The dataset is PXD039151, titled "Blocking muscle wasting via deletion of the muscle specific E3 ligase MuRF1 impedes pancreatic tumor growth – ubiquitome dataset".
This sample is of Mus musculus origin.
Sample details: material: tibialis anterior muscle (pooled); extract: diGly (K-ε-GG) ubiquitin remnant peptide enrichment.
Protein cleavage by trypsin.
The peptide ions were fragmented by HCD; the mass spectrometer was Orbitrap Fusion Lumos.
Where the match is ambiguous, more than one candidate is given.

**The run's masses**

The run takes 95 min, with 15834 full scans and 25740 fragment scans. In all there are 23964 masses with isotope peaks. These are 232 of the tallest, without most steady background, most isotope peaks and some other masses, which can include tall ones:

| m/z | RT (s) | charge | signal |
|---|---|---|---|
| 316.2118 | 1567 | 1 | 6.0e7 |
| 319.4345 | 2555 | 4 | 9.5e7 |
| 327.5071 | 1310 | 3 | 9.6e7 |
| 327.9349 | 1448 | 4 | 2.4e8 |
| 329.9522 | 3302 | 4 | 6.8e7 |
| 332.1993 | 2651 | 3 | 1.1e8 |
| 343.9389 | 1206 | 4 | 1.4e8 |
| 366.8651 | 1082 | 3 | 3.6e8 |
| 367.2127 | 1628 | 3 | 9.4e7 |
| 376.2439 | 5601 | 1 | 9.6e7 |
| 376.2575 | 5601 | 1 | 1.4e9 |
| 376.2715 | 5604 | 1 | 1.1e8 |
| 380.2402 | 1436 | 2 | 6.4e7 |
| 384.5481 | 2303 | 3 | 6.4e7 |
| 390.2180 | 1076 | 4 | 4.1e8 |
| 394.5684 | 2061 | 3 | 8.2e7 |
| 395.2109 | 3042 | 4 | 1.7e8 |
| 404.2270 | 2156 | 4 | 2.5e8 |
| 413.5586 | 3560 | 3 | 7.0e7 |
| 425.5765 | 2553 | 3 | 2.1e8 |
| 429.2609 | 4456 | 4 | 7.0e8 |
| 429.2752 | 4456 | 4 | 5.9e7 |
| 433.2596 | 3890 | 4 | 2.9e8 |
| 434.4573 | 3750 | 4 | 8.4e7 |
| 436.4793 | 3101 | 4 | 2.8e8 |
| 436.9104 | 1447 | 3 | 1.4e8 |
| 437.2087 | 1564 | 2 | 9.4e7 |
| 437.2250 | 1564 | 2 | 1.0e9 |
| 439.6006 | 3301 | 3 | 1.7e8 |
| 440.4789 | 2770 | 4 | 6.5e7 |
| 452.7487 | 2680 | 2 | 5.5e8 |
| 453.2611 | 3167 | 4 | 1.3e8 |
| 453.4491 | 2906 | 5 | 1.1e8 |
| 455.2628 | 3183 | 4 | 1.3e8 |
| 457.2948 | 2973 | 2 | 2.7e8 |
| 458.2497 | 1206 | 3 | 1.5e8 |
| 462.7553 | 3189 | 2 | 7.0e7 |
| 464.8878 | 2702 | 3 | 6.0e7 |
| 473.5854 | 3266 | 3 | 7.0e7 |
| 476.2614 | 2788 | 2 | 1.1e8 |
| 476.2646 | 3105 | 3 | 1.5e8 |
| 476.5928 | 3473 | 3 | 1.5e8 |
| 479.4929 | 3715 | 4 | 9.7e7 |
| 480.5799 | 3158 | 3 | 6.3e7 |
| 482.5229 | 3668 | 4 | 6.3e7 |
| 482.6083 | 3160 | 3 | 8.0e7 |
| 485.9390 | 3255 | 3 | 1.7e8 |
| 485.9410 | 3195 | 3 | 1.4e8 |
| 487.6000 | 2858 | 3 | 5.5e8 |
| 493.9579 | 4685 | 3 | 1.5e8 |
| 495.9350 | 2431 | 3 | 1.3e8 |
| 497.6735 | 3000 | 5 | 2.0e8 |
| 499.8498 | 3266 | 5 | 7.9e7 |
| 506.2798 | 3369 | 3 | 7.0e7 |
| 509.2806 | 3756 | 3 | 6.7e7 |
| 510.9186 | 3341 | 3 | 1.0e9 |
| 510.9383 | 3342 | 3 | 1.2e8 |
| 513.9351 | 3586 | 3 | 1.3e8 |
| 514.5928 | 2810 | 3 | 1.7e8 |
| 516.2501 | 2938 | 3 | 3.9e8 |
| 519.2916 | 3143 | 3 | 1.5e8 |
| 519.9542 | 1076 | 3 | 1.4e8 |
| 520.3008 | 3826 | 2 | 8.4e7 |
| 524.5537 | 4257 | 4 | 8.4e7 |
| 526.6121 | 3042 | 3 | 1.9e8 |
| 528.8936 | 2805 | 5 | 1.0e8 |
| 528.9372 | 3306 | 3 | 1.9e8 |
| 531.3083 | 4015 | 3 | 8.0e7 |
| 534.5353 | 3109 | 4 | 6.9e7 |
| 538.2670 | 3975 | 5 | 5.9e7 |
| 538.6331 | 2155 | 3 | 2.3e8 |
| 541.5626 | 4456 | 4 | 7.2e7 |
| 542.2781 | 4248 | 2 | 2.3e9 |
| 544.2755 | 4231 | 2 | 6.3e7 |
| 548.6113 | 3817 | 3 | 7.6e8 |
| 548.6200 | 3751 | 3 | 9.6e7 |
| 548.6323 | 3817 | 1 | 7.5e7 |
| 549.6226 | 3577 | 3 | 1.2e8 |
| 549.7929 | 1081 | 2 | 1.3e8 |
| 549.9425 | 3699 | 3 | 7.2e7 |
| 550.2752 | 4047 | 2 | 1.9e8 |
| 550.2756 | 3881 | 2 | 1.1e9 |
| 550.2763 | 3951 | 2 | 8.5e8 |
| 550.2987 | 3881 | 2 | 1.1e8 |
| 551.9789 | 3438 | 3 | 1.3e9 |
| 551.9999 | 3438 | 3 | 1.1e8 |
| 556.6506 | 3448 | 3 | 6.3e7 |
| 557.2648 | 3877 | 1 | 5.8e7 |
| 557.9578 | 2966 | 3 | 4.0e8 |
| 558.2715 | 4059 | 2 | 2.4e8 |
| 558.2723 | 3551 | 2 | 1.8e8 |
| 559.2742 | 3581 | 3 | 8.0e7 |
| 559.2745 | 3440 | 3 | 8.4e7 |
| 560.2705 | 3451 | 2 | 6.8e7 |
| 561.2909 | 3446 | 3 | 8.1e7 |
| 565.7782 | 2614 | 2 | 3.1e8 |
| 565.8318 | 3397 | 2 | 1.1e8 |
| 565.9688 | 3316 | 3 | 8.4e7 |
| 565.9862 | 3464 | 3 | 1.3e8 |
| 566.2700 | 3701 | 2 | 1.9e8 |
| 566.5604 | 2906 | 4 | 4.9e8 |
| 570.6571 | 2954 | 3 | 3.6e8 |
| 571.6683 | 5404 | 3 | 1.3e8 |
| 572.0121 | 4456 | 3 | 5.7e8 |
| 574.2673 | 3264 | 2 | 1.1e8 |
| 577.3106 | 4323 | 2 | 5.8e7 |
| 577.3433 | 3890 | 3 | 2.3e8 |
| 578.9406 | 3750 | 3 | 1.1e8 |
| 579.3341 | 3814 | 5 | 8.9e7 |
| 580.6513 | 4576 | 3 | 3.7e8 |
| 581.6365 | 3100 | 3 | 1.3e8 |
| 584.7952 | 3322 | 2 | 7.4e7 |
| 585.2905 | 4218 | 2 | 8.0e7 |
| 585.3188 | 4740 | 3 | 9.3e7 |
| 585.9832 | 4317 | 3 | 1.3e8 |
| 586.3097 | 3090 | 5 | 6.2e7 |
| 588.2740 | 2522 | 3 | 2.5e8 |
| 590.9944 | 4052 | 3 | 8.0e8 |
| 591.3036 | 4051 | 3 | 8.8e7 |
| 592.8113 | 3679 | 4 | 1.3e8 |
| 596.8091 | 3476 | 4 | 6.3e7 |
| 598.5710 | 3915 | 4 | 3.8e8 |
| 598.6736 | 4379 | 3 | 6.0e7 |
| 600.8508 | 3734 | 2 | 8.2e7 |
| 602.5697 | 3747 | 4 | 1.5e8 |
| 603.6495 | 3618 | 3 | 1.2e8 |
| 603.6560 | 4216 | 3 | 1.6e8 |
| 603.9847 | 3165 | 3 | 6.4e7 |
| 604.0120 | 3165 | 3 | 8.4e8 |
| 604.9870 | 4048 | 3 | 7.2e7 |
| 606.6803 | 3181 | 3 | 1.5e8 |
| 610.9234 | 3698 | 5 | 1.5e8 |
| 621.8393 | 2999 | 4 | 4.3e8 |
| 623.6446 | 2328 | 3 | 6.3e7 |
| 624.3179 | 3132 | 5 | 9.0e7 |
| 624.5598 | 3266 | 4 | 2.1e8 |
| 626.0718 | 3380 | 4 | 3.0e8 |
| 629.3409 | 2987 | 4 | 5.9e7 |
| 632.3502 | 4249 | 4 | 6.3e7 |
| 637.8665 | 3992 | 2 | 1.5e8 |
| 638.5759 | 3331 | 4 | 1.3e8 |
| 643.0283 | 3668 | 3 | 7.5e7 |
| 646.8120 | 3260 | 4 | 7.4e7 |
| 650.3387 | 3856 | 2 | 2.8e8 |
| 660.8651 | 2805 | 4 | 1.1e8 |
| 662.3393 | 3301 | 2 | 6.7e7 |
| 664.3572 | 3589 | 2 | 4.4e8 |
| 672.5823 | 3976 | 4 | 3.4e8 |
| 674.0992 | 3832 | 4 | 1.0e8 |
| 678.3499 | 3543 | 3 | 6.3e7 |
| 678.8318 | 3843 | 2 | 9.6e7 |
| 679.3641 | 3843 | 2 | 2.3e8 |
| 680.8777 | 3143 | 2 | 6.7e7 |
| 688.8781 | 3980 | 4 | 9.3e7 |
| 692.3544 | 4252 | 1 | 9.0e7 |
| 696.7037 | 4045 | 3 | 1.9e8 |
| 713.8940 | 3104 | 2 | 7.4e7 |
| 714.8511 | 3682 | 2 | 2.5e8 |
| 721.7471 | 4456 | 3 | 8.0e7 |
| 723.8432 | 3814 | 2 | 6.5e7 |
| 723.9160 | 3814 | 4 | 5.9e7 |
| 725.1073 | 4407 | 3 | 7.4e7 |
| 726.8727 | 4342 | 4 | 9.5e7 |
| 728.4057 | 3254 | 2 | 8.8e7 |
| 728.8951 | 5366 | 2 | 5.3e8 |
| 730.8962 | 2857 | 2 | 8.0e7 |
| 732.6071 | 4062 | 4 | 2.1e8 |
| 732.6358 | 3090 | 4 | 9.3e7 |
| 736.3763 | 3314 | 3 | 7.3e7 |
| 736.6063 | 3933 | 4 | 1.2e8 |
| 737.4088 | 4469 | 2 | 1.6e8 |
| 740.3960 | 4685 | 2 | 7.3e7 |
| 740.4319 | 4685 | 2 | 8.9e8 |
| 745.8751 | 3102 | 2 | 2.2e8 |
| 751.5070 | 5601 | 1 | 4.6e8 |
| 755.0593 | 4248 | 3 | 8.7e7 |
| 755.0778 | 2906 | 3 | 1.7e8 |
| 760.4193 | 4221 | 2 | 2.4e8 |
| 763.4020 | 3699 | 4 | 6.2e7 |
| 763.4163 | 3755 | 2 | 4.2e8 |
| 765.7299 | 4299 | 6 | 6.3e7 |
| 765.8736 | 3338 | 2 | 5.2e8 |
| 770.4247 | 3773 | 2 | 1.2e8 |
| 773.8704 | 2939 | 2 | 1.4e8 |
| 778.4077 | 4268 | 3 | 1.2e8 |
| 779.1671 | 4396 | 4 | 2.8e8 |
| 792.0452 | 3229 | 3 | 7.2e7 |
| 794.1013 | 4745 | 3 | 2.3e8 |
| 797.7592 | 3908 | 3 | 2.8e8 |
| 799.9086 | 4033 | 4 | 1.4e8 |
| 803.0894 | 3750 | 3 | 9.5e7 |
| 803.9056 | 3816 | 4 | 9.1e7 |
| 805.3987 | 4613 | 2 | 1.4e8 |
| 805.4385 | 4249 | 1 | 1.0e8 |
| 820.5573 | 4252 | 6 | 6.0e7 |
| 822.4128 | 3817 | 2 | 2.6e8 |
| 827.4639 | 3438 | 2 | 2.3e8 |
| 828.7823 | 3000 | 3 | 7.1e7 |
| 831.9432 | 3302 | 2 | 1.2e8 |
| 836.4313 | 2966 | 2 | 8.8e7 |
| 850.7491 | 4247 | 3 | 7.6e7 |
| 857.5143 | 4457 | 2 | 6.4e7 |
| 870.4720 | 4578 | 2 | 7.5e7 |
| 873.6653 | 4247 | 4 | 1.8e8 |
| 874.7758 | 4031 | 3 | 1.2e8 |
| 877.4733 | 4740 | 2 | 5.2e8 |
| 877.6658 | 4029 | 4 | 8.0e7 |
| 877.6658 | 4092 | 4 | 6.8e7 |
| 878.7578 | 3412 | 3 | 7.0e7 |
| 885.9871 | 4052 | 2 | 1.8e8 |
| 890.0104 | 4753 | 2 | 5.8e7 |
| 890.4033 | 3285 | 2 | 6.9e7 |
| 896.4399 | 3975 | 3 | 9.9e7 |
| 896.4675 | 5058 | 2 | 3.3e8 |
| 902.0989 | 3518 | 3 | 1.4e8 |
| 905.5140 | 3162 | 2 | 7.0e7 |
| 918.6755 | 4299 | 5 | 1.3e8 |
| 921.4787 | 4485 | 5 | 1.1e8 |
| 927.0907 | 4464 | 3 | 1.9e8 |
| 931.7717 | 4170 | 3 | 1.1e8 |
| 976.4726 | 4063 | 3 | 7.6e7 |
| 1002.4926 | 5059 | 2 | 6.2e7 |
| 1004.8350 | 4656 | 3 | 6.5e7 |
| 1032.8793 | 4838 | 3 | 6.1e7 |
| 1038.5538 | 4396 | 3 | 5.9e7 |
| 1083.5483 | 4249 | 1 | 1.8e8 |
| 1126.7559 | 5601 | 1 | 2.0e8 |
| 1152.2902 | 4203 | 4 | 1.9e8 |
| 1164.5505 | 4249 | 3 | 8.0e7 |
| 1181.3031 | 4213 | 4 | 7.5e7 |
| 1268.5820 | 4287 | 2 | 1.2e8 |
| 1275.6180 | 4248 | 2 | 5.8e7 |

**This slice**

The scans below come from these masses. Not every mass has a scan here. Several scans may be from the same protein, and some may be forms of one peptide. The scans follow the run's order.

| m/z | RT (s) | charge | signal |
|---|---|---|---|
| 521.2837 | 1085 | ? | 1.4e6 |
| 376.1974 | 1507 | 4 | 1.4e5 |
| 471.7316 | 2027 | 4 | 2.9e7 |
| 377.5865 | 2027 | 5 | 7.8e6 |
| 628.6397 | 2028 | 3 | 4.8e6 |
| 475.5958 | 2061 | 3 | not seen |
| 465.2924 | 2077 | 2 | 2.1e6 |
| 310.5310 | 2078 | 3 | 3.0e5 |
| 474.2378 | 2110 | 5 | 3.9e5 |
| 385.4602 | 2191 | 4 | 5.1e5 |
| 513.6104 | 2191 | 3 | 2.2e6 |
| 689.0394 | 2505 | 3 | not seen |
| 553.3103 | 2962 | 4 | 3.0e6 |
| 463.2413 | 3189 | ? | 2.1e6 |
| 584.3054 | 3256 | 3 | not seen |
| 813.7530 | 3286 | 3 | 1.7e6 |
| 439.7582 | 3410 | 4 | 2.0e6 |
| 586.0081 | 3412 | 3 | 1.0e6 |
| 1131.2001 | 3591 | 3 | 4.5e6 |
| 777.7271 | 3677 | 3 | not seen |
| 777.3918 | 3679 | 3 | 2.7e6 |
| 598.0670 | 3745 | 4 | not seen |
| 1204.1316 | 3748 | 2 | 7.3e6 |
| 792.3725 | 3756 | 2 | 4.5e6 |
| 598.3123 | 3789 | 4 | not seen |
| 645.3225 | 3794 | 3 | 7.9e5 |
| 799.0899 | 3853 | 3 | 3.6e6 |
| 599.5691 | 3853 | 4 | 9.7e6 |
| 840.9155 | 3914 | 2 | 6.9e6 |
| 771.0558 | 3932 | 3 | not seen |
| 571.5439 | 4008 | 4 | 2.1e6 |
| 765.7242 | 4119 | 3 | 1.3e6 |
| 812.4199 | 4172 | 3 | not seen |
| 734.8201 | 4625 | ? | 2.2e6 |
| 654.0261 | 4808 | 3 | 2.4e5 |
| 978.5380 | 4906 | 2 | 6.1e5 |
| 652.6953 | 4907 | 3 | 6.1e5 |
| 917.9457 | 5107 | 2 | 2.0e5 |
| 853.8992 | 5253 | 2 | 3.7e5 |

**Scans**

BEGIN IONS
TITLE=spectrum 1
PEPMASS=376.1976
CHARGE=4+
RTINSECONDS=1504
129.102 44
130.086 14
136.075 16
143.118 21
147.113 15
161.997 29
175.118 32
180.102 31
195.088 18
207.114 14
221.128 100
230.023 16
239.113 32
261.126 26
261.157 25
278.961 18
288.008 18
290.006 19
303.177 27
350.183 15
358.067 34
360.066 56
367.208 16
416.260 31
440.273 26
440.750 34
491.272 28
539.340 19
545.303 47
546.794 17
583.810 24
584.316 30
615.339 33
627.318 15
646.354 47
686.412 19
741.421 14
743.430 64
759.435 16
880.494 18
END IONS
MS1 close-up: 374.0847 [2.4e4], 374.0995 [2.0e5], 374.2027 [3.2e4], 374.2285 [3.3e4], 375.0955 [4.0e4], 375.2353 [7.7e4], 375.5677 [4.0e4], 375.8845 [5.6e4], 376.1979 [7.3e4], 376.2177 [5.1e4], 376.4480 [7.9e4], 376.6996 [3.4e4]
Likeliest peptide: TFSGQTHGFVHRK [99%]
Source protein: Carboxymethylenebutenolidase homolog (Cmbl, Q8R1G2)
Ions assigned: 147.113 y1 +K; 440.273 y3 +HR; 539.340 y4 +V; 686.412 y5 +F; 743.430 y6 +G; 880.494 y7 +H; 440.750 y7++; 491.272 y8++ +T; 583.810 y10++ +GQ; 627.318 y11++ +S; 129.102 y1-H2O; 130.086 y1-NH3; 546.794 y9-NH3++; 221.128 a2; 584.316 y10++ isotope

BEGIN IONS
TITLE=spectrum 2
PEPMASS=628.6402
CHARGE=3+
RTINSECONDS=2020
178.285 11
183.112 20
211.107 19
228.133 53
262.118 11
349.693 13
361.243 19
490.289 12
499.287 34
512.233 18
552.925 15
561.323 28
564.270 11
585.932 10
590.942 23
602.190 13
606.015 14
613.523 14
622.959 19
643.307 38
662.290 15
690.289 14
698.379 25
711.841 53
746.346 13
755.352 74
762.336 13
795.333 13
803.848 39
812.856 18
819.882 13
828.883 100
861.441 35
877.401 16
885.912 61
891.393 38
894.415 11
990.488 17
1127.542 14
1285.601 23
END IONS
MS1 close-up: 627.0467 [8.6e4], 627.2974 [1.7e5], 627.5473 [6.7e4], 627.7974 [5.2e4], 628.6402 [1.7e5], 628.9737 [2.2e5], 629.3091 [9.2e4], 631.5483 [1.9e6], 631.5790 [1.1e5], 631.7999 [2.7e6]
Likeliest peptide: LNFSHGTHEYHAETIK [99%]
Source protein: Pyruvate kinase PKM (Pkm, P52480)
Ions assigned: 361.243 y3 +TIK; 490.289 y4 +E; 561.323 y5 +A; 698.379 y6 +H; 349.693 y6++; 861.441 y7 +Y; 990.488 y8 +E; 1127.542 y9 +H; 564.270 y9++; 1285.601 y11 +GT; 643.307 y11++; 711.841 y12++ +H; 755.352 y13++ +S; 828.883 y14++ +F; 552.925 y14+++; 885.912 y15++ +N; 590.942 y15+++; 228.133 b2 +LN; 894.415 b8; 512.233 b9++ +E; 662.290 b11++ +YH; 762.336 b13++ +AE; 812.856 b14++ +T; 746.346 y13-H2O++; 819.882 y14-H2O++; 211.107 b2-NH3; 877.401 b8-NH3; 803.848 b14-H2O++; 622.959 parent-NH3+++; 262.118 int NF

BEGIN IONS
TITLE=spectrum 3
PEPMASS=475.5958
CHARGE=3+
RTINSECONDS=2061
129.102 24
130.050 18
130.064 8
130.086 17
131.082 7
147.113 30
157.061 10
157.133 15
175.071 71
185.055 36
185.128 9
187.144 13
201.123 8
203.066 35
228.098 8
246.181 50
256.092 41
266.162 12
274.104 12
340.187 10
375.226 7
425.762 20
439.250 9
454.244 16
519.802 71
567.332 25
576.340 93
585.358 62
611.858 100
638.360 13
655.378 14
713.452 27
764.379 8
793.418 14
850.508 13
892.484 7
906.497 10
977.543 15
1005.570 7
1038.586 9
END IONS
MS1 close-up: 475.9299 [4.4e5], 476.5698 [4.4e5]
Likeliest peptide: DSALSTHKPIEVK [99%]
Source protein: Isoform 2 of LIM domain-binding protein 3 (Ldb3, Q9JKS4-2) (or a close relative)
Ions assigned: 147.113 y1 +K; 246.181 y2 +V; 375.226 y3 +E; 585.358 y5 +PI; 713.452 y6 +K; 850.508 y7 +H; 425.762 y7++; 1038.586 y9 +ST; 519.802 y9++; 576.340 y10++ +L; 611.858 y11++ +A; 655.378 y12++ +S; 203.066 b2 +DS; 274.104 b3 +A; 129.102 y1-H2O; 130.086 y1-NH3; 567.332 y10-H2O++; 185.055 b2-H2O; 256.092 b3-H2O; 175.071 a2; 157.133 int AL-CO; 185.128 int AL; 201.123 int LS; 266.162 int HK; 340.187 int PIE; 454.244 int STHK

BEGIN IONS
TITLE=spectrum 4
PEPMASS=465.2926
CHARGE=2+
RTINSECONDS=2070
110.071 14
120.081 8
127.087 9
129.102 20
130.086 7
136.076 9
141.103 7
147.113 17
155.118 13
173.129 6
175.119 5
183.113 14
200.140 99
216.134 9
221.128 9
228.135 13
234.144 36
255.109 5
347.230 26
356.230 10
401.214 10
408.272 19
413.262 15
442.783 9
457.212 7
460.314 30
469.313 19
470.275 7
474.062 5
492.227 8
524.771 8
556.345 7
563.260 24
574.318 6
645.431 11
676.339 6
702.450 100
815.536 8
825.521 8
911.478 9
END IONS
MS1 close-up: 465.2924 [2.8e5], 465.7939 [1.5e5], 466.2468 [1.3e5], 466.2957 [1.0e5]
Likeliest peptide: NIK(gg)IISK [99%]
Source protein: Pyruvate kinase PKM (Pkm, P52480)
Ions assigned: 147.113 y1 +K; 234.144 y2 +S; 347.230 y3 +I; 460.314 y4 +I; 702.450 y5 +K(gg); 815.536 y6 +I; 408.272 y6++; 228.135 b2 +NI; 470.275 b3 +K(gg); 129.102 y1-H2O; 130.086 y1-NH3; 216.134 y2-H2O; 200.140 a2; 356.230 int IK(gg); 469.313 int IK(gg)I; 556.345 int K(gg)IIS

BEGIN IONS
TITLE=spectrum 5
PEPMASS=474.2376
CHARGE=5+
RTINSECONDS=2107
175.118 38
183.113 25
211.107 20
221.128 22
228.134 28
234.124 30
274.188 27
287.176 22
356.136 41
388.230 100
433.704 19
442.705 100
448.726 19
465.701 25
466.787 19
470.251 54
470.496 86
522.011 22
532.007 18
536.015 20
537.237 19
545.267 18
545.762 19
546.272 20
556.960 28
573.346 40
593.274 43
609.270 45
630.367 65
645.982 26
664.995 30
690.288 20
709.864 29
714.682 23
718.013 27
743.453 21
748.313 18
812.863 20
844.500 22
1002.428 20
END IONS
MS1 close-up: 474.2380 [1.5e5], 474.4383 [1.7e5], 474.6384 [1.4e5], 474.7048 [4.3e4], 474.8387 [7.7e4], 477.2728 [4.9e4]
Against scan 2, this peptide measures about 483.25 Da heavier. Shared peaks include scan 2's b2 and b14++. Shifted by that mass: scan 2's y3 to 844.500 (y6 here).
Likeliest peptide: LNFSHGTHEYHAETIK(gg)NVR [90%]
Source protein: Pyruvate kinase PKM (Pkm, P52480)
Ions assigned: 175.118 y1 +R; 274.188 y2 +V; 388.230 y3 +N; 630.367 y4 +K(gg); 743.453 y5 +I; 844.500 y6 +T; 664.995 y16+++; 228.134 b2 +LN; 812.863 b14++; 211.107 b2-NH3

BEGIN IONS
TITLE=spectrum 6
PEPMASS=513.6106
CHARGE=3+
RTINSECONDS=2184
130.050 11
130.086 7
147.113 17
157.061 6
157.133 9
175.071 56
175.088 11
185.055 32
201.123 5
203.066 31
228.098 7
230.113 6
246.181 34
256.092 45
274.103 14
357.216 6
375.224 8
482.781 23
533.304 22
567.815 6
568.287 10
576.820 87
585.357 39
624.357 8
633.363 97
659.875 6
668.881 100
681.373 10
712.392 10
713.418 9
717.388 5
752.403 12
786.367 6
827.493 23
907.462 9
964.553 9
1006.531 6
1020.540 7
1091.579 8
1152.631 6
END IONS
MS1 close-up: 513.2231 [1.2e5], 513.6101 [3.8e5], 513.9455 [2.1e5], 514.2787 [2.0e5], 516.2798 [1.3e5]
Compared with scan 3, the neutral mass is about 114.04 Da heavier. Recurring here: that scan's b2, b3, y1, y2, y3 and y5. Shifted by that mass, divided by the ion's charge: scan 3's y6 to 827.493, y7 to 964.553, y7++ to 482.781, y9 to 1152.631, y9++ to 576.820.
Likeliest peptide: DSALSTHK(gg)PIEVK [99%]
Source protein: Isoform 2 of LIM domain-binding protein 3 (Ldb3, Q9JKS4-2) (or a close relative)
Ions assigned: 147.113 y1 +K; 246.181 y2 +V; 375.224 y3 +E; 585.357 y5 +PI; 827.493 y6 +K(gg); 964.553 y7 +H; 482.781 y7++; 533.304 y8++ +T; 1152.631 y9 +S; 576.820 y9++; 633.363 y10++ +L; 668.881 y11++ +A; 712.392 y12++ +S; 203.066 b2 +DS; 274.103 b3 +A; 130.086 y1-NH3; 357.216 y3-H2O; 567.815 y9-H2O++; 624.357 y10-H2O++; 659.875 y11-H2O++; 185.055 b2-H2O; 256.092 b3-H2O; 175.071 a2; 201.123 int LS

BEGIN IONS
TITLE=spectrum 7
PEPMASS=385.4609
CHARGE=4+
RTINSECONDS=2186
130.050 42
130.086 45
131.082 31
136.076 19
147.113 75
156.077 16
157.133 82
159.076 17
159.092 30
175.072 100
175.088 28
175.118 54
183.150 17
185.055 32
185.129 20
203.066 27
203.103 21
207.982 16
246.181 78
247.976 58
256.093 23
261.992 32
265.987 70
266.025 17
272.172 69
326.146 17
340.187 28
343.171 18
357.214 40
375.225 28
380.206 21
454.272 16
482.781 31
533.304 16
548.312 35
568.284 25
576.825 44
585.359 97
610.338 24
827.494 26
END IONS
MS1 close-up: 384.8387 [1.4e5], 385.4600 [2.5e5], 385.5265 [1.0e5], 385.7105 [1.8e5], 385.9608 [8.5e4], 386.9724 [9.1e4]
The same neutral mass as scan 6, in a different charge state and at about the same time. The peaks in common include scan 6's y1, y2, y3, y5, y6, y7++, y8++ and y9++.
Likeliest peptide: DSALSTHK(gg)PIEVK [99%]
Source protein: Isoform 2 of LIM domain-binding protein 3 (Ldb3, Q9JKS4-2) (or a close relative)
Ions assigned: 147.113 y1 +K; 246.181 y2 +V; 375.225 y3 +E; 585.359 y5 +PI; 827.494 y6 +K(gg); 482.781 y7++ +H; 533.304 y8++ +T; 576.825 y9++ +S; 203.066 b2 +DS; 130.086 y1-NH3; 357.214 y3-H2O; 185.055 b2-H2O; 256.093 b3-H2O; 175.072 a2; 131.082 int SA-CO; 157.133 int AL-CO; 159.076 int SA; 185.129 int AL; 326.146 int STH; 340.187 int PIE; 380.206 int HK(gg); 568.284 int STHK(gg)

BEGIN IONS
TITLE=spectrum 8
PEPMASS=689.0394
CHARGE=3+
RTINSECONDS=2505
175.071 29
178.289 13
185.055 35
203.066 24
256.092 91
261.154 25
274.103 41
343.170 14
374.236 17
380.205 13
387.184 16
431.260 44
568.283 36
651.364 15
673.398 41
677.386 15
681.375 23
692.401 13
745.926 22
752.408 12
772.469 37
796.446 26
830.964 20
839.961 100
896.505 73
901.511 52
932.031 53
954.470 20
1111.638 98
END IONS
Compared with scan 7, the neutral mass is about 526.28 Da heavier. The peaks in common include that scan's b2. Shifted by that mass, divided by the ion's charge: scan 7's y1 to 673.398 (y6 here), y2 to 772.469 (y7 here), y3 to 901.511 (y8 here), y5 to 1111.638 (y10 here), y7++ to 745.926 (y12++ here).
Likeliest peptide: DSALSTHK(gg)PIEVK(gg)GLGGK [90%]
Source protein: Isoform 2 of LIM domain-binding protein 3 (Ldb3, Q9JKS4-2) (or a close relative)
Ions assigned: 261.154 y3 +GGK; 374.236 y4 +L; 431.260 y5 +G; 673.398 y6 +K(gg); 772.469 y7 +V; 901.511 y8 +E; 1111.638 y10 +PI; 677.386 y11++ +K(gg); 745.926 y12++ +H; 796.446 y13++ +T; 839.961 y14++ +S; 896.505 y15++ +L; 932.031 y16++ +A; 203.066 b2 +DS; 274.103 b3 +A; 387.184 b4 +L; 954.470 b8; 830.964 y14-H2O++; 185.055 b2-H2O; 256.092 b3-H2O; 175.071 a2; 380.205 int HK(gg); 568.283 int STHK(gg)

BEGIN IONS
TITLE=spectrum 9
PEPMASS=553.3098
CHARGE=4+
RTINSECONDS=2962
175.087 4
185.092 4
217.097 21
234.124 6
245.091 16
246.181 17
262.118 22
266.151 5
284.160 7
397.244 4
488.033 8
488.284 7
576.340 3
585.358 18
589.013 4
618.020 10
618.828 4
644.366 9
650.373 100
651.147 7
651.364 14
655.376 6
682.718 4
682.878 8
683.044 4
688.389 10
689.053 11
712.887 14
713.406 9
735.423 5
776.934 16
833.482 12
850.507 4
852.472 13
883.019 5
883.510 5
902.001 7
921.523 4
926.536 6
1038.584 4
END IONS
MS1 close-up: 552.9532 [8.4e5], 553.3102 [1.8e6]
Compared with scan 3, this peptide measures about 785.44 Da heavier. The peaks in common include that scan's y2, y5, y7, y9, y10++ and y12++.
Likeliest peptide: FNPSVLKDSALSTHKPIEVK [99%]
Source protein: Isoform 2 of LIM domain-binding protein 3 (Ldb3, Q9JKS4-2) (or a close relative)
Ions assigned: 246.181 y2 +VK; 585.358 y5 +PIE; 850.507 y7 +HK; 1038.584 y9 +ST; 576.340 y10++ +L; 655.376 y12++ +SA; 712.887 y13++ +D; 776.934 y14++ +K; 833.482 y15++ +L; 883.019 y16++ +V; 589.013 y16+++; 926.536 y17++ +S; 618.020 y17+++; 650.373 y18+++ +P; 488.033 y18++++; 688.389 y19+++ +N; 262.118 b2 +FN; 245.091 b2-NH3; 234.124 a2; 185.092 int PS; 266.151 int PSV-H2O; 284.160 int PSV; 397.244 int PSVL; 488.284 y18++++ isotope

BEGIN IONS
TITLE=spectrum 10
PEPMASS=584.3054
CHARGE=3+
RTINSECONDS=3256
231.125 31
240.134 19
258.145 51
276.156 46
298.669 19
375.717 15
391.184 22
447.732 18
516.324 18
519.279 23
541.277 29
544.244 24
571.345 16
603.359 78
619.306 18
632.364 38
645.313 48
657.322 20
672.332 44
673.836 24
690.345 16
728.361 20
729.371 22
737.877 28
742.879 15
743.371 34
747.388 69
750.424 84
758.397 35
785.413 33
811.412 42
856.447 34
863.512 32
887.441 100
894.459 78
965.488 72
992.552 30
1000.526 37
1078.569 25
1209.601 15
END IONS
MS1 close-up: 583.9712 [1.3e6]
Likeliest peptide: KHGAFMLAFDLKDEK as its M+1 isotope [99%]
Source protein: Alpha-1-acid glycoprotein 1 (Orm1, Q60590)
Ions assigned: 276.156 y2 +EK; 391.184 y3 +D; 519.279 y4 +K; 632.364 y5 +L; 747.388 y6 +D; 894.459 y7 +F; 447.732 y7++; 965.488 y8 +A; 1078.569 y9 +L; 1209.601 y10 +M; 742.879 y13++ +GAF; 811.412 y14++ +H; 541.277 y14+++; 672.332 b6; 785.413 b7 +L; 856.447 b8 +A; 737.877 b13++; 258.145 y2-H2O; 729.371 y6-H2O

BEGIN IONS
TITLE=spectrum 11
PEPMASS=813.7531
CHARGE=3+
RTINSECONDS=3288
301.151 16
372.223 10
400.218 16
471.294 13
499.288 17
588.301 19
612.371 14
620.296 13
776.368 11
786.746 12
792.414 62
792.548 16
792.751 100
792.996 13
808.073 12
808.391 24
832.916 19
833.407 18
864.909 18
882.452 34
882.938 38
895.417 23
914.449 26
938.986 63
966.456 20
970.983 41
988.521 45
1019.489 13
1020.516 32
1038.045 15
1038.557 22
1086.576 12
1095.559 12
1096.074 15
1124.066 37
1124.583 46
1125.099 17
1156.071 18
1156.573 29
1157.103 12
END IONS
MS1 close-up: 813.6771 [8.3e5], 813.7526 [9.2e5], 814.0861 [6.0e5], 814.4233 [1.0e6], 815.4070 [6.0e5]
Likeliest peptide: KGDVVIVLTGW(diox)RP(ox)GSGFTNTMR [30%] / KGDVVIVLTGW(diox)RPGSGFTNTM(ox)R [5%]
The doubt is over which residue is modified.
Source protein: Pyruvate kinase PKM (Pkm, P52480), if the peptide is right
Ions assigned for the leading candidate: 620.296 y11++; 864.909 y15++; 914.449 y16++ +V; 970.983 y17++ +I; 1020.516 y18++ +V; 1156.071 y21++ +GDV; 301.151 b3 +KGD; 400.218 b4 +V; 499.288 b5 +V; 612.371 b6 +I; 895.417 y8-H2O; 1124.066 b21-H2O++; 372.223 a4; 471.294 a5; 808.073 parent-NH3+++; 1156.573 y21++ isotope

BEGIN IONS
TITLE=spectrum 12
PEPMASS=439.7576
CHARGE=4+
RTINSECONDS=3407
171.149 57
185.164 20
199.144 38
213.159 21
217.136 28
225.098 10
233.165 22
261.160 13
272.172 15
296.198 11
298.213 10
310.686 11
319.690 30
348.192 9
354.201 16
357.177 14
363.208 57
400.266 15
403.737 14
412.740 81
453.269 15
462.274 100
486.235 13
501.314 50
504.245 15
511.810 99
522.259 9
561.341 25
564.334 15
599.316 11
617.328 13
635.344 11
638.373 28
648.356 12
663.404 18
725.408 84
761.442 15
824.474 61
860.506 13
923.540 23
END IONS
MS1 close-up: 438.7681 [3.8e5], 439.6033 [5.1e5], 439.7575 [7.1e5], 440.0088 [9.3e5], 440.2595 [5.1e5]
Likeliest peptide: LFSSSLVVVVSHTKPR [99%]
Source protein: WD repeat domain phosphoinositide-interacting protein 1 (Wipi1, Q8R3E3)
Ions assigned: 272.172 y2 +PR; 400.266 y3 +K; 501.314 y4 +T; 638.373 y5 +H; 319.690 y5++; 725.408 y6 +S; 363.208 y6++; 824.474 y7 +V; 412.740 y7++; 923.540 y8 +V; 462.274 y8++; 511.810 y9++ +V; 561.341 y10++ +V; 261.160 b2 +LF; 348.192 b3 +S; 522.259 b5 +SS; 635.344 b6 +L; 310.686 y5-H2O++; 354.201 y6-H2O++; 403.737 y7-H2O++; 453.269 y8-H2O++; 504.245 b5-H2O; 617.328 b6-H2O; 233.165 a2; 171.149 int VV-CO; 185.164 int LV-CO; 199.144 int VV; 213.159 int LV; 225.098 int SH; 298.213 int VVV

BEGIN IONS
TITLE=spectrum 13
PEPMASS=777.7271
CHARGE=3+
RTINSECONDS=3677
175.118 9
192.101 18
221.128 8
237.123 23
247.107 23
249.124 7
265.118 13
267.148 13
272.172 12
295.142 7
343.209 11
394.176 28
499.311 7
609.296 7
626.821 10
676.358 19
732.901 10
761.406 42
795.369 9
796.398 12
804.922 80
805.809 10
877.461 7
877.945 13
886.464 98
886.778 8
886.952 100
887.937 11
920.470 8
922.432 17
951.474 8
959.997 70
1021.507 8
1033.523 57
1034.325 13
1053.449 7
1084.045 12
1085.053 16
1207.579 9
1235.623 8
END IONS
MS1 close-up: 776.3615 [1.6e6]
Likeliest peptide: YTFFYSGIVSEVHATERPAR as its M+1 isotope [99%]
Source protein: Cardiomyopathy-associated protein 5 (Cmya5, Q70KF4)
Ions assigned: 175.118 y1 +R; 343.209 y3 +PA; 499.311 y4 +R; 626.821 y11++; 676.358 y12++ +V; 732.901 y13++ +I; 761.406 y14++ +G; 804.922 y15++ +S; 886.464 y16++ +Y; 959.997 y17++ +F; 1033.523 y18++ +F; 1084.045 y19++ +T; 265.118 b2 +YT; 920.470 y8-NH3; 1235.623 y11-NH3; 796.398 y15-NH3++; 877.461 y16-H2O++; 877.945 y16-NH3++; 951.474 y17-NH3++; 247.107 b2-H2O; 394.176 b3-H2O; 237.123 a2; 221.128 int TF-CO; 249.124 int TF; 267.148 int FF-CO; 295.142 int FF

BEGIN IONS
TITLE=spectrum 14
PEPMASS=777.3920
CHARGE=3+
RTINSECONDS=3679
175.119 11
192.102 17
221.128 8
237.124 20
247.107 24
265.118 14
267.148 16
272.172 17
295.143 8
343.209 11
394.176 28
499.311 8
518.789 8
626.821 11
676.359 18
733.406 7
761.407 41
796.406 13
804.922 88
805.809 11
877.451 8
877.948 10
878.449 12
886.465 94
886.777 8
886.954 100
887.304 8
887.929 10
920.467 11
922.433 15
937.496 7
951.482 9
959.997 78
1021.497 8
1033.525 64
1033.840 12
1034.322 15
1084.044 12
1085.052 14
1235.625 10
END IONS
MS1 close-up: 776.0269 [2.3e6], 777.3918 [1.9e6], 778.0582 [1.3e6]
Likeliest peptide: YTFFYSGIVSEVHATERPAR [99%]
Source protein: Cardiomyopathy-associated protein 5 (Cmya5, Q70KF4)
Ions assigned: 175.119 y1 +R; 343.209 y3 +PA; 499.311 y4 +R; 937.496 y8; 518.789 y9++ +V; 626.821 y11++ +SE; 676.359 y12++ +V; 761.407 y14++ +GI; 804.922 y15++ +S; 886.465 y16++ +Y; 959.997 y17++ +F; 1033.525 y18++ +F; 1084.044 y19++ +T; 265.118 b2 +YT; 920.467 y8-NH3; 1235.625 y11-NH3; 796.406 y15-NH3++; 877.451 y16-H2O++; 877.948 y16-NH3++; 951.482 y17-NH3++; 247.107 b2-H2O; 394.176 b3-H2O; 237.124 a2; 267.148 int FF-CO; 295.143 int FF; 878.449 y16-NH3++ isotope

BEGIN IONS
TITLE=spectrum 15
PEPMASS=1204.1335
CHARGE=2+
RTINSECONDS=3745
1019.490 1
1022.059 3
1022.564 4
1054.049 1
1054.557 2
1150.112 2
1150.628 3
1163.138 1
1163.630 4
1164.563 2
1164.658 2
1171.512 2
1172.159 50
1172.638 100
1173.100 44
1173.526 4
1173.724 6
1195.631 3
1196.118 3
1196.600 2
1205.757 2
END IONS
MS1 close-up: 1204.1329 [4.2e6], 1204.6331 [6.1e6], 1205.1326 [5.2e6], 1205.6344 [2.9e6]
Likeliest peptide: KGDVVIVLTGWRPGSGFTNTM(ox)R [60%]
Source protein: Pyruvate kinase PKM (Pkm, P52480), if the peptide is right
Ions assigned: 1054.049 y19++; 1019.490 y10-CH4SO; 1022.059 y19-CH4SO++; 1195.631 parent-NH3++; 1022.564 y19-CH4SO++ isotope; 1054.557 y19++ isotope

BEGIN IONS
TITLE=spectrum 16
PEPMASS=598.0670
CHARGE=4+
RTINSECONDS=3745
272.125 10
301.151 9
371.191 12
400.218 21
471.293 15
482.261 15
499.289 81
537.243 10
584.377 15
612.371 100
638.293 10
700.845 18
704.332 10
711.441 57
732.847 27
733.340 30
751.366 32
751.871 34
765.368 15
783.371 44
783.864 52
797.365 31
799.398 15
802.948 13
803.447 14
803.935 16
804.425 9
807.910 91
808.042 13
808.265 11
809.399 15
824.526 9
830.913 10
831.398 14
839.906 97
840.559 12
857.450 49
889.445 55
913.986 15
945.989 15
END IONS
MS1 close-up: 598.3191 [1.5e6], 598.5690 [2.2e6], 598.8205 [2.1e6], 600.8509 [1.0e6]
Likeliest peptide: KGDVVIVLTGWRPGS(-h2o)GFTNTM(ox)R [35%]
Source protein: Pyruvate kinase PKM (Pkm, P52480), if the peptide is right
Ions assigned: 537.243 y4; 638.293 y5 +T; 704.332 y12++; 732.847 y13++ +G; 783.371 y14++ +T; 839.906 y15++ +L; 889.445 y16++ +V; 945.989 y17++ +I; 301.151 b3 +KGD; 400.218 b4 +V; 499.289 b5 +V; 612.371 b6 +I; 711.441 b7 +V; 824.526 b8 +L; 802.948 b16++; 700.845 y13-CH4SO++; 751.366 y14-CH4SO++; 807.910 y15-CH4SO++; 830.913 y15-H2O++; 831.398 y15-NH3++; 857.450 y16-CH4SO++; 913.986 y17-CH4SO++; 482.261 b5-NH3; 471.293 a5; 584.377 a6; 272.125 int GDV; 371.191 int GDVV; 751.871 y14-CH4SO++ isotope; 803.447 b16++ isotope

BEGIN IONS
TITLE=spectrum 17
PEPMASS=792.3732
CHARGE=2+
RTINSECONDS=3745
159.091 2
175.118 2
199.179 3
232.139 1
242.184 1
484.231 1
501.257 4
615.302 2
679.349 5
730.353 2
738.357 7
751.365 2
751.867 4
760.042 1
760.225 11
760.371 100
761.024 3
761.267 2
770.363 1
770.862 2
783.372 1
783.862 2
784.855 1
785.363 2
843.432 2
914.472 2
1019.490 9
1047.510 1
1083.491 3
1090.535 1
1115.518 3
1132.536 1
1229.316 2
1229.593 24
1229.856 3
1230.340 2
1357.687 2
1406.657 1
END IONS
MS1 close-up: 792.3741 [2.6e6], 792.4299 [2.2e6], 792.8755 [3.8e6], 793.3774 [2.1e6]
Likeliest peptide: TGWRPGSGFTNTM(ox)R [85%]
Source protein: Pyruvate kinase PKM (Pkm, P52480)
Ions assigned: 175.118 y1 +R; 785.363 y6; 1083.491 y10; 501.257 b4; 1047.510 b10; 1019.490 y10-CH4SO; 484.231 b4-NH3; 760.371 parent-CH4SO++; 783.372 parent-H2O++; 783.862 parent-NH3++; 159.091 immonium W

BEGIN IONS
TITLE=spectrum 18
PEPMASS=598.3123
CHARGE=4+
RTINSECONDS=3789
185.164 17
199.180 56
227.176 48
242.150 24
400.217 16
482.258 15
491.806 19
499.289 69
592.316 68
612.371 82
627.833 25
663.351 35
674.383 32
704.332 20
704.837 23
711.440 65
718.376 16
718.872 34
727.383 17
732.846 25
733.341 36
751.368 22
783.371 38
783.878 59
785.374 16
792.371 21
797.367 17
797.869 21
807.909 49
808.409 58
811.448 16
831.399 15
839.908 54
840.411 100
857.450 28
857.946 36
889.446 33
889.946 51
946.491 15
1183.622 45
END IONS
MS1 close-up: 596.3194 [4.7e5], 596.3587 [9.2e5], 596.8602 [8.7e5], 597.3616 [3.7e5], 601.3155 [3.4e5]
Likeliest peptide: KGDVVIVLTGWRP(ox)GSGFTN(-nh3)TMR [20%] / KGDVVIVLTGWRPGSGFTN(-nh3)TM(ox)R [10%]
The doubt is over which residue is modified.
Source protein: Pyruvate kinase PKM (Pkm, P52480), if the peptide is right
Ions assigned for the leading candidate: 704.837 y12++; 733.341 y13++ +G; 783.878 y14++ +T; 840.411 y15++ +L; 889.946 y16++ +V; 946.491 y17++ +I; 400.217 b4; 499.289 b5 +V; 612.371 b6 +I; 711.440 b7 +V; 491.806 b10++ +LTG; 831.399 y15-H2O++; 482.258 b5-NH3; 811.448 b16-NH3++

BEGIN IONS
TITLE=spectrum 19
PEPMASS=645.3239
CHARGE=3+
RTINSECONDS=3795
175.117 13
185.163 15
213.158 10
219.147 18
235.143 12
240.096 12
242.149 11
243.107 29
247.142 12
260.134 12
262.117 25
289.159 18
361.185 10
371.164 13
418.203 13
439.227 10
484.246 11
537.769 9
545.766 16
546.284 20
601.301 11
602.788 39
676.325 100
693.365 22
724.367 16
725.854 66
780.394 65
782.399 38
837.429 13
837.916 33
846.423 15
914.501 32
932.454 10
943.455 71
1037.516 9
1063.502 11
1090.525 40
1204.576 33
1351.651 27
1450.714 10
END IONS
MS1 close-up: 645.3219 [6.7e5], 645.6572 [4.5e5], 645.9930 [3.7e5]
Likeliest peptide: GGQQLVFNFYSFKENR [99%]
Source protein: Ankyrin-3 (Ank3, G5E8K5)
Ions assigned: 175.117 y1 +R; 289.159 y2 +N; 418.203 y3 +E; 693.365 y5 +FK; 780.394 y6 +S; 943.455 y7 +Y; 1090.525 y8 +F; 545.766 y8++; 1204.576 y9 +N; 602.788 y9++; 1351.651 y10 +F; 676.325 y10++; 1450.714 y11 +V; 725.854 y11++; 782.399 y12++ +L; 846.423 y13++ +Q; 243.107 b3 +GGQ; 371.164 b4 +Q; 484.246 b5 +L; 837.429 y13-H2O++; 837.916 y13-NH3++; 185.163 int LV-CO; 213.158 int LV; 219.147 int VF-CO; 242.149 int QL; 247.142 int VF; 262.117 int FN; 361.185 int VFN

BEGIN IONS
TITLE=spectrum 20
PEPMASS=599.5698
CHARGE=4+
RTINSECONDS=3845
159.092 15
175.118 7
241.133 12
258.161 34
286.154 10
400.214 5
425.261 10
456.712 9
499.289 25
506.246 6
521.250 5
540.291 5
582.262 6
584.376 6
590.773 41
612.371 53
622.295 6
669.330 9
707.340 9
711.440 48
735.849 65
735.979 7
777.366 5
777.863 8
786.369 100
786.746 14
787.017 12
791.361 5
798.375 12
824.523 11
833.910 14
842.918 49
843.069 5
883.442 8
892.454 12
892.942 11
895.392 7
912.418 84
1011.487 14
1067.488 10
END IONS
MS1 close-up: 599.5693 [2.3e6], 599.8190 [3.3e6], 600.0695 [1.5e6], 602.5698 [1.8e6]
Likeliest peptide: KGDVVIVLTGW(kyn)RPGSGFTNTMR [85%]
Source protein: Pyruvate kinase PKM (Pkm, P52480)
Ions assigned: 175.118 y1 +R; 521.250 y4 +NTM; 622.295 y5 +T; 1067.488 y10; 707.340 y12++ +W(kyn)R; 735.849 y13++ +G; 786.369 y14++ +T; 842.918 y15++ +L; 892.454 y16++ +V; 400.214 b4; 499.289 b5 +V; 612.371 b6 +I; 711.440 b7 +V; 824.523 b8 +L; 895.392 y8-H2O; 777.366 y14-H2O++; 777.863 y14-NH3++; 833.910 y15-H2O++; 883.442 y16-H2O++; 584.376 a6; 159.092 immonium W

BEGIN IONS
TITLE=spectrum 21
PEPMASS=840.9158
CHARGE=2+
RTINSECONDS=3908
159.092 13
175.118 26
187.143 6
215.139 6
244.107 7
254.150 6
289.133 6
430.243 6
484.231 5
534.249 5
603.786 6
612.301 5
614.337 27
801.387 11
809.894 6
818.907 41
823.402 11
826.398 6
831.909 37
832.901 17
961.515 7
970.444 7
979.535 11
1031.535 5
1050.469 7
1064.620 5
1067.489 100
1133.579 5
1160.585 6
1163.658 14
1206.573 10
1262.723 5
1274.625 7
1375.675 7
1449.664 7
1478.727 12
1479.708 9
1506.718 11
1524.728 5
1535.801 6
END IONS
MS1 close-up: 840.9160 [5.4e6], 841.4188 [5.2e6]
Likeliest peptide: LTGWRPGSGFTNTMR [99%]
Source protein: Pyruvate kinase PKM (Pkm, P52480)
Ions assigned: 175.118 y1 +R; 826.398 y7; 970.444 y9 +GS; 1067.489 y10 +P; 534.249 y10++; 612.301 y11++ +R; 215.139 b2 +LT; 614.337 b5 +GWR; 1160.585 b11; 1274.625 b12 +N; 1375.675 b13 +T; 1506.718 b14 +M; 289.133 y2-NH3; 1050.469 y10-NH3; 1206.573 y11-NH3; 603.786 y11-NH3++; 1449.664 y13-NH3; 254.150 b3-H2O; 187.143 a2; 1478.727 a14; 831.909 parent-H2O++; 244.107 int GW; 159.092 immonium W

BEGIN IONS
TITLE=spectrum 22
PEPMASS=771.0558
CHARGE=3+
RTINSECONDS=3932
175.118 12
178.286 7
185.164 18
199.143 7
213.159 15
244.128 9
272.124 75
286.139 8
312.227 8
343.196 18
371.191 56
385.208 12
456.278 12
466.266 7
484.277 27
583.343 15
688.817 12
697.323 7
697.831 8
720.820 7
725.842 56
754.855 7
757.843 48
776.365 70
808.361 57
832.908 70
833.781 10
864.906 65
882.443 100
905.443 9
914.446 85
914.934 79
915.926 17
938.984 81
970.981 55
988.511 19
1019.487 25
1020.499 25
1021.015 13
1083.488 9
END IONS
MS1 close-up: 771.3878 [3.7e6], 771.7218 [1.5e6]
Likeliest peptide: GDVVIVLTGW(diox)RP(ox)GSGFTNTMR [30%] / GDVVIVLTGW(diox)RPGSGFTNTM(ox)R [10%]
The doubt is over which residue is modified.
Source protein: Pyruvate kinase PKM (Pkm, P52480), if the peptide is right
Ions assigned for the leading candidate: 175.118 y1 +R; 1083.488 y10; 757.843 y13++ +GW(diox)R; 808.361 y14++ +T; 864.906 y15++ +L; 914.446 y16++ +V; 970.981 y17++ +I; 272.124 b3 +GDV; 371.191 b4 +V; 484.277 b5 +I; 583.343 b6 +V; 720.820 y12-NH3++; 905.443 y16-H2O++; 466.266 b5-H2O; 244.128 a3; 343.196 a4; 456.278 a5; 185.164 int VI-CO; 199.143 int VV; 213.159 int VI; 312.227 int VVI

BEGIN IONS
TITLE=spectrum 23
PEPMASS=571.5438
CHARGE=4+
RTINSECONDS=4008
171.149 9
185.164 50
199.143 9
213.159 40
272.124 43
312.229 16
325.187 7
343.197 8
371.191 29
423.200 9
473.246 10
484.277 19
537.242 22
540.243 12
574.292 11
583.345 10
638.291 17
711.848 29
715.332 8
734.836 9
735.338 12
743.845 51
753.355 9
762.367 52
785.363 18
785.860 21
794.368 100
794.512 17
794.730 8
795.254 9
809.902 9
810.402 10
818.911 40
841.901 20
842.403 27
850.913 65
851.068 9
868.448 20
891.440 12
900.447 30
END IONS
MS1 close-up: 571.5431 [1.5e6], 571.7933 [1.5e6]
Likeliest peptide: GDVVIVLTGW(kyn)RPGSGFTNTM(ox)R [80%]
Source protein: Pyruvate kinase PKM (Pkm, P52480), if the peptide is right
Ions assigned: 423.200 y3 +TM(ox)R; 537.242 y4 +N; 638.291 y5 +T; 785.363 y6 +F; 715.332 y12++; 743.845 y13++ +G; 794.368 y14++ +T; 850.913 y15++ +L; 900.447 y16++ +V; 272.124 b3 +GDV; 371.191 b4 +V; 484.277 b5 +I; 583.345 b6 +V; 473.246 y4-CH4SO; 574.292 y5-CH4SO; 711.848 y13-CH4SO++; 734.836 y13-H2O++; 735.338 y13-NH3++; 762.367 y14-CH4SO++; 785.860 y14-NH3++; 818.911 y15-CH4SO++; 841.901 y15-H2O++; 842.403 y15-NH3++; 868.448 y16-CH4SO++; 891.440 y16-H2O++; 343.197 a4; 171.149 int VV-CO; 185.164 int VI-CO; 199.143 int VV; 213.159 int VI; 312.229 int VVI

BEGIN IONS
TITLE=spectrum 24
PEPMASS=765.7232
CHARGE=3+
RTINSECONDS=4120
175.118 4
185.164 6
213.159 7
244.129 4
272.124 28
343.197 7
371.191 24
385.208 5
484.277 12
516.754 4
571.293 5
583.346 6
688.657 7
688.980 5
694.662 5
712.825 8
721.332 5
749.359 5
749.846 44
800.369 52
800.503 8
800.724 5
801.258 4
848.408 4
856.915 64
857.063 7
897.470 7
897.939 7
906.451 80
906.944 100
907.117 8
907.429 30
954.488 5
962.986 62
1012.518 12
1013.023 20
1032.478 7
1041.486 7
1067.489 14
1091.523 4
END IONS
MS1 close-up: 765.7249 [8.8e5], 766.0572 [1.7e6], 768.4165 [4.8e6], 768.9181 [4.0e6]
Likeliest peptide: GDVVIVLTGW(diox)RPGSGFTNTMR [40%]
Source protein: Pyruvate kinase PKM (Pkm, P52480), if the peptide is right
Ions assigned: 175.118 y1 +R; 1067.489 y10; 721.332 y12++ +W(diox)R; 749.846 y13++ +G; 800.369 y14++ +T; 856.915 y15++ +L; 906.451 y16++ +V; 962.986 y17++ +I; 1012.518 y18++ +V; 272.124 b3 +GDV; 371.191 b4 +V; 484.277 b5 +I; 583.346 b6 +V; 712.825 y12-NH3++; 848.408 y15-NH3++; 897.939 y16-NH3++; 954.488 y17-NH3++; 244.129 a3; 343.197 a4; 185.164 int VI-CO; 213.159 int VI; 1013.023 y18++ isotope

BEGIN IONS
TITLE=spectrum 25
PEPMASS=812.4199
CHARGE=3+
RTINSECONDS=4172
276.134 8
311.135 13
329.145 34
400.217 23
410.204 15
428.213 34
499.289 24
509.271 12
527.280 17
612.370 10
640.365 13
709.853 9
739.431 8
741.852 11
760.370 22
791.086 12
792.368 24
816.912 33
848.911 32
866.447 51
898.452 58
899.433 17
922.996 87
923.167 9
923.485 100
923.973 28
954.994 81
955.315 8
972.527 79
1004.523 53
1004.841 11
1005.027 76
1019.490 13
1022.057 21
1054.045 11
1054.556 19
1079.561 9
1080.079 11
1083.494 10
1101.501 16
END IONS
Likeliest peptide: (fo)-KGDVVIVLTGWRP(ox)GSGFTNTMR [25%] / (fo)-KGDVVIVLTGWRPGSGFTNTM(ox)R [5%] / K(fo)GDVVIVLTGWRPGSGFTNTM(ox)R [5%]
The doubt is over which residue is modified.
Source protein: Pyruvate kinase PKM (Pkm, P52480), if the peptide is right
Ions assigned for the leading candidate: 1083.494 y10; 741.852 y13++ +GWR; 792.368 y14++ +T; 848.911 y15++ +L; 898.452 y16++ +V; 954.994 y17++ +I; 1004.523 y18++ +V; 1054.045 y19++ +V; 329.145 b3 +(fo)-KGD; 428.213 b4 +V; 527.280 b5 +V; 640.365 b6 +I; 739.431 b7 +V; 311.135 b3-H2O; 410.204 b4-H2O; 509.271 b5-H2O; 400.217 a4; 499.289 a5; 612.370 a6; 1005.027 y18++ isotope

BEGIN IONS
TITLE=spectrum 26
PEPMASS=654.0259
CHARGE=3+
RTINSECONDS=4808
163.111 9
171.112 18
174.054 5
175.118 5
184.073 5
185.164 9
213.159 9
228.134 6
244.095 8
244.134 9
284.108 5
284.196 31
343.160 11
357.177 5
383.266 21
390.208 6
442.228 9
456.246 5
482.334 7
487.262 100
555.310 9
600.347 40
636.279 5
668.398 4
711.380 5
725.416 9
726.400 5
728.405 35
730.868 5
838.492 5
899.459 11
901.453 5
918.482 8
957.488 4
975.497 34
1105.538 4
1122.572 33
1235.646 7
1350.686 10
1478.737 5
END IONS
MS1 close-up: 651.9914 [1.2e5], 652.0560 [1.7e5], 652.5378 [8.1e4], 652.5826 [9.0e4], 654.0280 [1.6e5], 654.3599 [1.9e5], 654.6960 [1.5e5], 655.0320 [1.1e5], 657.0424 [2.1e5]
Likeliest peptide: AVIVVQDIFGW(kyn)QLPNTR [90%]
Source protein: Carboxymethylenebutenolidase homolog (Cmbl, Q8R1G2)
Ions assigned: 175.118 y1 +R; 390.208 y3 +NT; 487.262 y4 +P; 244.134 y4++; 600.347 y5 +L; 728.405 y6 +Q; 918.482 y7 +W(kyn); 975.497 y8 +G; 1122.572 y9 +F; 1235.646 y10 +I; 1350.686 y11 +D; 1478.737 y12 +Q; 171.112 b2 +AV; 284.196 b3 +I; 383.266 b4 +V; 482.334 b5 +V; 725.416 b7 +QD; 838.492 b8 +I; 711.380 y6-NH3; 901.453 y7-NH3; 957.488 y8-H2O; 1105.538 y9-NH3; 730.868 y12-H2O++; 185.164 int VI-CO; 213.159 int VI; 228.134 int VQ; 244.095 int QD; 343.160 int VQD; 357.177 int QDI; 442.228 int VVQD; 456.246 int VQDI

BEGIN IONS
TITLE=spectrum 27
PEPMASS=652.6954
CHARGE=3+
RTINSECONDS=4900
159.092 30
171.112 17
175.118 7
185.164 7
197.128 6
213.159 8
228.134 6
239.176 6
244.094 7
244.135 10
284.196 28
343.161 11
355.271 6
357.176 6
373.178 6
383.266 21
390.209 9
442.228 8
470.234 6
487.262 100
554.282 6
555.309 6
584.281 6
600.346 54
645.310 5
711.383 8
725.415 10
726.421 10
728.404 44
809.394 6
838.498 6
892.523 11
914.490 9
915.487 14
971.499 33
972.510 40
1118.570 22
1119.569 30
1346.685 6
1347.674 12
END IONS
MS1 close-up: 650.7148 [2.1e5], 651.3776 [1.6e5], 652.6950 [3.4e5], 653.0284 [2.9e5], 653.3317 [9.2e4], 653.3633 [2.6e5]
Relative to scan 26, the neutral mass is about 3.99 Da lighter. Recurring here: that scan's b7, b8, y1, y3, y4, y4++, y5 and y6. Shifted by that mass: that scan's y7 to 914.490, y8 to 971.499, y9 to 1118.570, y11 to 1346.685.
Likeliest peptide: AVIVVQDIFGWQLPNTR [99%]
Source protein: Carboxymethylenebutenolidase homolog (Cmbl, Q8R1G2)
Ions assigned: 175.118 y1 +R; 390.209 y3 +NT; 487.262 y4 +P; 244.135 y4++; 600.346 y5 +L; 728.404 y6 +Q; 914.490 y7 +W; 971.499 y8 +G; 1118.570 y9 +F; 1346.685 y11 +DI; 171.112 b2 +AV; 284.196 b3 +I; 383.266 b4 +V; 725.415 b7 +VQD; 838.498 b8 +I; 373.178 y3-NH3; 470.234 y4-NH3; 711.383 y6-NH3; 355.271 a4; 185.164 int VI-CO; 213.159 int VI; 228.134 int VQ; 244.094 int QD; 343.161 int VQD; 357.176 int QDI; 442.228 int VVQD; 159.092 immonium W; 972.510 y8 isotope; 1119.569 y9 isotope

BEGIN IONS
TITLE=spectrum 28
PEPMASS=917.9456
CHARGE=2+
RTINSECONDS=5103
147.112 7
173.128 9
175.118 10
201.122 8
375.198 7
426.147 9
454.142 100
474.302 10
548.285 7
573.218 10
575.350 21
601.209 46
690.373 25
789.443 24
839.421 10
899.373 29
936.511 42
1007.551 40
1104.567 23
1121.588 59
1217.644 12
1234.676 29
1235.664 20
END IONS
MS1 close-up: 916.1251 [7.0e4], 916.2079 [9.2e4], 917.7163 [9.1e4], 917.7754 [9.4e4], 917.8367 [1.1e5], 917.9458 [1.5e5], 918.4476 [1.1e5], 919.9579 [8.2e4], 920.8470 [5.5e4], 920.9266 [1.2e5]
Likeliest peptide: C(pyrocam)YFFLNAFVDTAQKK [70%]
Source protein: Bleomycin hydrolase (Blmh, Q8R016), if the peptide is right
Ions assigned: 147.112 y1 +K; 474.302 y4 +AQK; 575.350 y5 +T; 690.373 y6 +D; 789.443 y7 +V; 936.511 y8 +F; 1007.551 y9 +A; 1121.588 y10 +N; 1234.676 y11 +L; 454.142 b3 +C(pyrocam)YF; 601.209 b4 +F; 899.373 b7 +LNA; 1104.567 y10-NH3; 1217.644 y11-NH3; 426.147 a3; 573.218 a4

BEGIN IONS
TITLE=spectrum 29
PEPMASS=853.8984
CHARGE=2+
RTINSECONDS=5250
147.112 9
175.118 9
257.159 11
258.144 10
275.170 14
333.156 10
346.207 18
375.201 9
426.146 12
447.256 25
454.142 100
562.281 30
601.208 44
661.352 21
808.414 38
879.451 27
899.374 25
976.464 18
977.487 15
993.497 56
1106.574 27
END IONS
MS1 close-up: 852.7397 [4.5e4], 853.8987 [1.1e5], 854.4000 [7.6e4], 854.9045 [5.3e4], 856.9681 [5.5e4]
Likeliest peptide: C(pyrocam)YFFLNAFVDTAQK [70%]
Source protein: Bleomycin hydrolase (Blmh, Q8R016), if the peptide is right
Ions assigned: 147.112 y1 +K; 275.170 y2 +Q; 346.207 y3 +A; 447.256 y4 +T; 562.281 y5 +D; 661.352 y6 +V; 808.414 y7 +F; 879.451 y8 +A; 993.497 y9 +N; 1106.574 y10 +L; 454.142 b3 +C(pyrocam)YF; 601.208 b4 +F; 899.374 b7 +LNA; 257.159 y2-H2O; 258.144 y2-NH3; 976.464 y9-NH3; 426.146 a3; 333.156 int NAF; 375.201 int FLN

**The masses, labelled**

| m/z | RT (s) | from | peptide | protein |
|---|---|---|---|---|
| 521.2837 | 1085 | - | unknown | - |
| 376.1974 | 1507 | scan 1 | TFSGQTHGFVHRK | Cmbl |
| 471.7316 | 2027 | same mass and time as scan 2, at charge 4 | LNFSHGTHEYHAETIK | Pkm |
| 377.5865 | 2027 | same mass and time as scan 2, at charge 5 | LNFSHGTHEYHAETIK | Pkm |
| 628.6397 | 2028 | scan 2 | LNFSHGTHEYHAETIK | Pkm |
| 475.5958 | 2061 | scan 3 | DSALSTHKPIEVK | Ldb3 (or a close relative) |
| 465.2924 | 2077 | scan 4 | NIK(gg)IISK | Pkm |
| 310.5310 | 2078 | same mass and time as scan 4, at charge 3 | NIK(gg)IISK | Pkm |
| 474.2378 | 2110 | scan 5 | LNFSHGTHEYHAETIK(gg)NVR | Pkm |
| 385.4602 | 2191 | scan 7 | DSALSTHK(gg)PIEVK | Ldb3 (or a close relative) |
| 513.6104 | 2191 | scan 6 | DSALSTHK(gg)PIEVK | Ldb3 (or a close relative) |
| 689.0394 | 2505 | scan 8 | DSALSTHK(gg)PIEVK(gg)GLGGK | Ldb3 (or a close relative) |
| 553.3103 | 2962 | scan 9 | FNPSVLKDSALSTHKPIEVK | Ldb3 (or a close relative) |
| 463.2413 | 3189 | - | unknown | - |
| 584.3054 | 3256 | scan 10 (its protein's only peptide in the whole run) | KHGAFMLAFDLKDEK as its M+1 isotope | Orm1 (rests on one peptide) |
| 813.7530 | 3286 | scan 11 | KGDVVIVLTGW(diox)RP(ox)GSGFTNTMR (only a guess) | Pkm, if the peptide is right |
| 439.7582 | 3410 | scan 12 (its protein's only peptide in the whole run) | LFSSSLVVVVSHTKPR | Wipi1 (rests on one peptide) |
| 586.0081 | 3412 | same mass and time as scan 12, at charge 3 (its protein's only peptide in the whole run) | LFSSSLVVVVSHTKPR | Wipi1 (rests on one peptide) |
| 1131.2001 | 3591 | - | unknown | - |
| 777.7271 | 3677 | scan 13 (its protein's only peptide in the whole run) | YTFFYSGIVSEVHATERPAR as its M+1 isotope | Cmya5 (rests on one peptide) |
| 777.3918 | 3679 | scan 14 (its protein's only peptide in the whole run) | YTFFYSGIVSEVHATERPAR | Cmya5 (rests on one peptide) |
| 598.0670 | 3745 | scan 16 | KGDVVIVLTGWRPGS(-h2o)GFTNTM(ox)R (only a guess) | Pkm, if the peptide is right |
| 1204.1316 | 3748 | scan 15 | KGDVVIVLTGWRPGSGFTNTM(ox)R (uncertain) | Pkm, if the peptide is right |
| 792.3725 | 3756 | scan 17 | TGWRPGSGFTNTM(ox)R | Pkm |
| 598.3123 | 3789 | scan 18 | KGDVVIVLTGWRP(ox)GSGFTN(-nh3)TMR (only a guess) | Pkm, if the peptide is right |
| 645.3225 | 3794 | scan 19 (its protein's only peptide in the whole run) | GGQQLVFNFYSFKENR | Ank3 (rests on one peptide) |
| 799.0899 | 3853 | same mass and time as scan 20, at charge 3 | KGDVVIVLTGW(kyn)RPGSGFTNTMR | Pkm |
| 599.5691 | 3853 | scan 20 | KGDVVIVLTGW(kyn)RPGSGFTNTMR | Pkm |
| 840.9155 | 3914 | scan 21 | LTGWRPGSGFTNTMR | Pkm |
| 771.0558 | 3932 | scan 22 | GDVVIVLTGW(diox)RP(ox)GSGFTNTMR (only a guess) | Pkm, if the peptide is right |
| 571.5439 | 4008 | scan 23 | GDVVIVLTGW(kyn)RPGSGFTNTM(ox)R (uncertain) | Pkm, if the peptide is right |
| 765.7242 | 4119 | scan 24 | GDVVIVLTGW(diox)RPGSGFTNTMR (only a guess) | Pkm, if the peptide is right |
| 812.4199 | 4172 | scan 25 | (fo)-KGDVVIVLTGWRP(ox)GSGFTNTMR (only a guess) | Pkm, if the peptide is right |
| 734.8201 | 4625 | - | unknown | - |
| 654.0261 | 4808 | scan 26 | AVIVVQDIFGW(kyn)QLPNTR | Cmbl |
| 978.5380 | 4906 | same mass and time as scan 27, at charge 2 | AVIVVQDIFGWQLPNTR | Cmbl |
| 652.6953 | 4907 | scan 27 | AVIVVQDIFGWQLPNTR | Cmbl |
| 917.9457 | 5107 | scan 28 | C(pyrocam)YFFLNAFVDTAQKK (uncertain) | Blmh, if the peptide is right |
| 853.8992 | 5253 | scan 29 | C(pyrocam)YFFLNAFVDTAQK (uncertain) | Blmh, if the peptide is right |

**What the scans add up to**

- Scans 1, 26 and 27: 2 peptides of Carboxymethylenebutenolidase homolog (Cmbl, Q8R1G2). These scans cover residues 44-60 and 206-218 of its 245 residues.
- Scans 2, 4, 5, 17, 20 and 21: 6 peptides of Pyruvate kinase PKM (Pkm, P52480). These scans cover residues 74-92, 264-270 and 505-526 of its 531 residues. Scans 11, 15, 16, 18, 22, 23, 24 and 25 may belong here too.
- Scans 3, 6, 7, 8 and 9: 3 peptides of Isoform 2 of LIM domain-binding protein 3 (Ldb3, Q9JKS4-2). These scans cover residues 122-146 of its 684 residues. Each could also come from a close relative.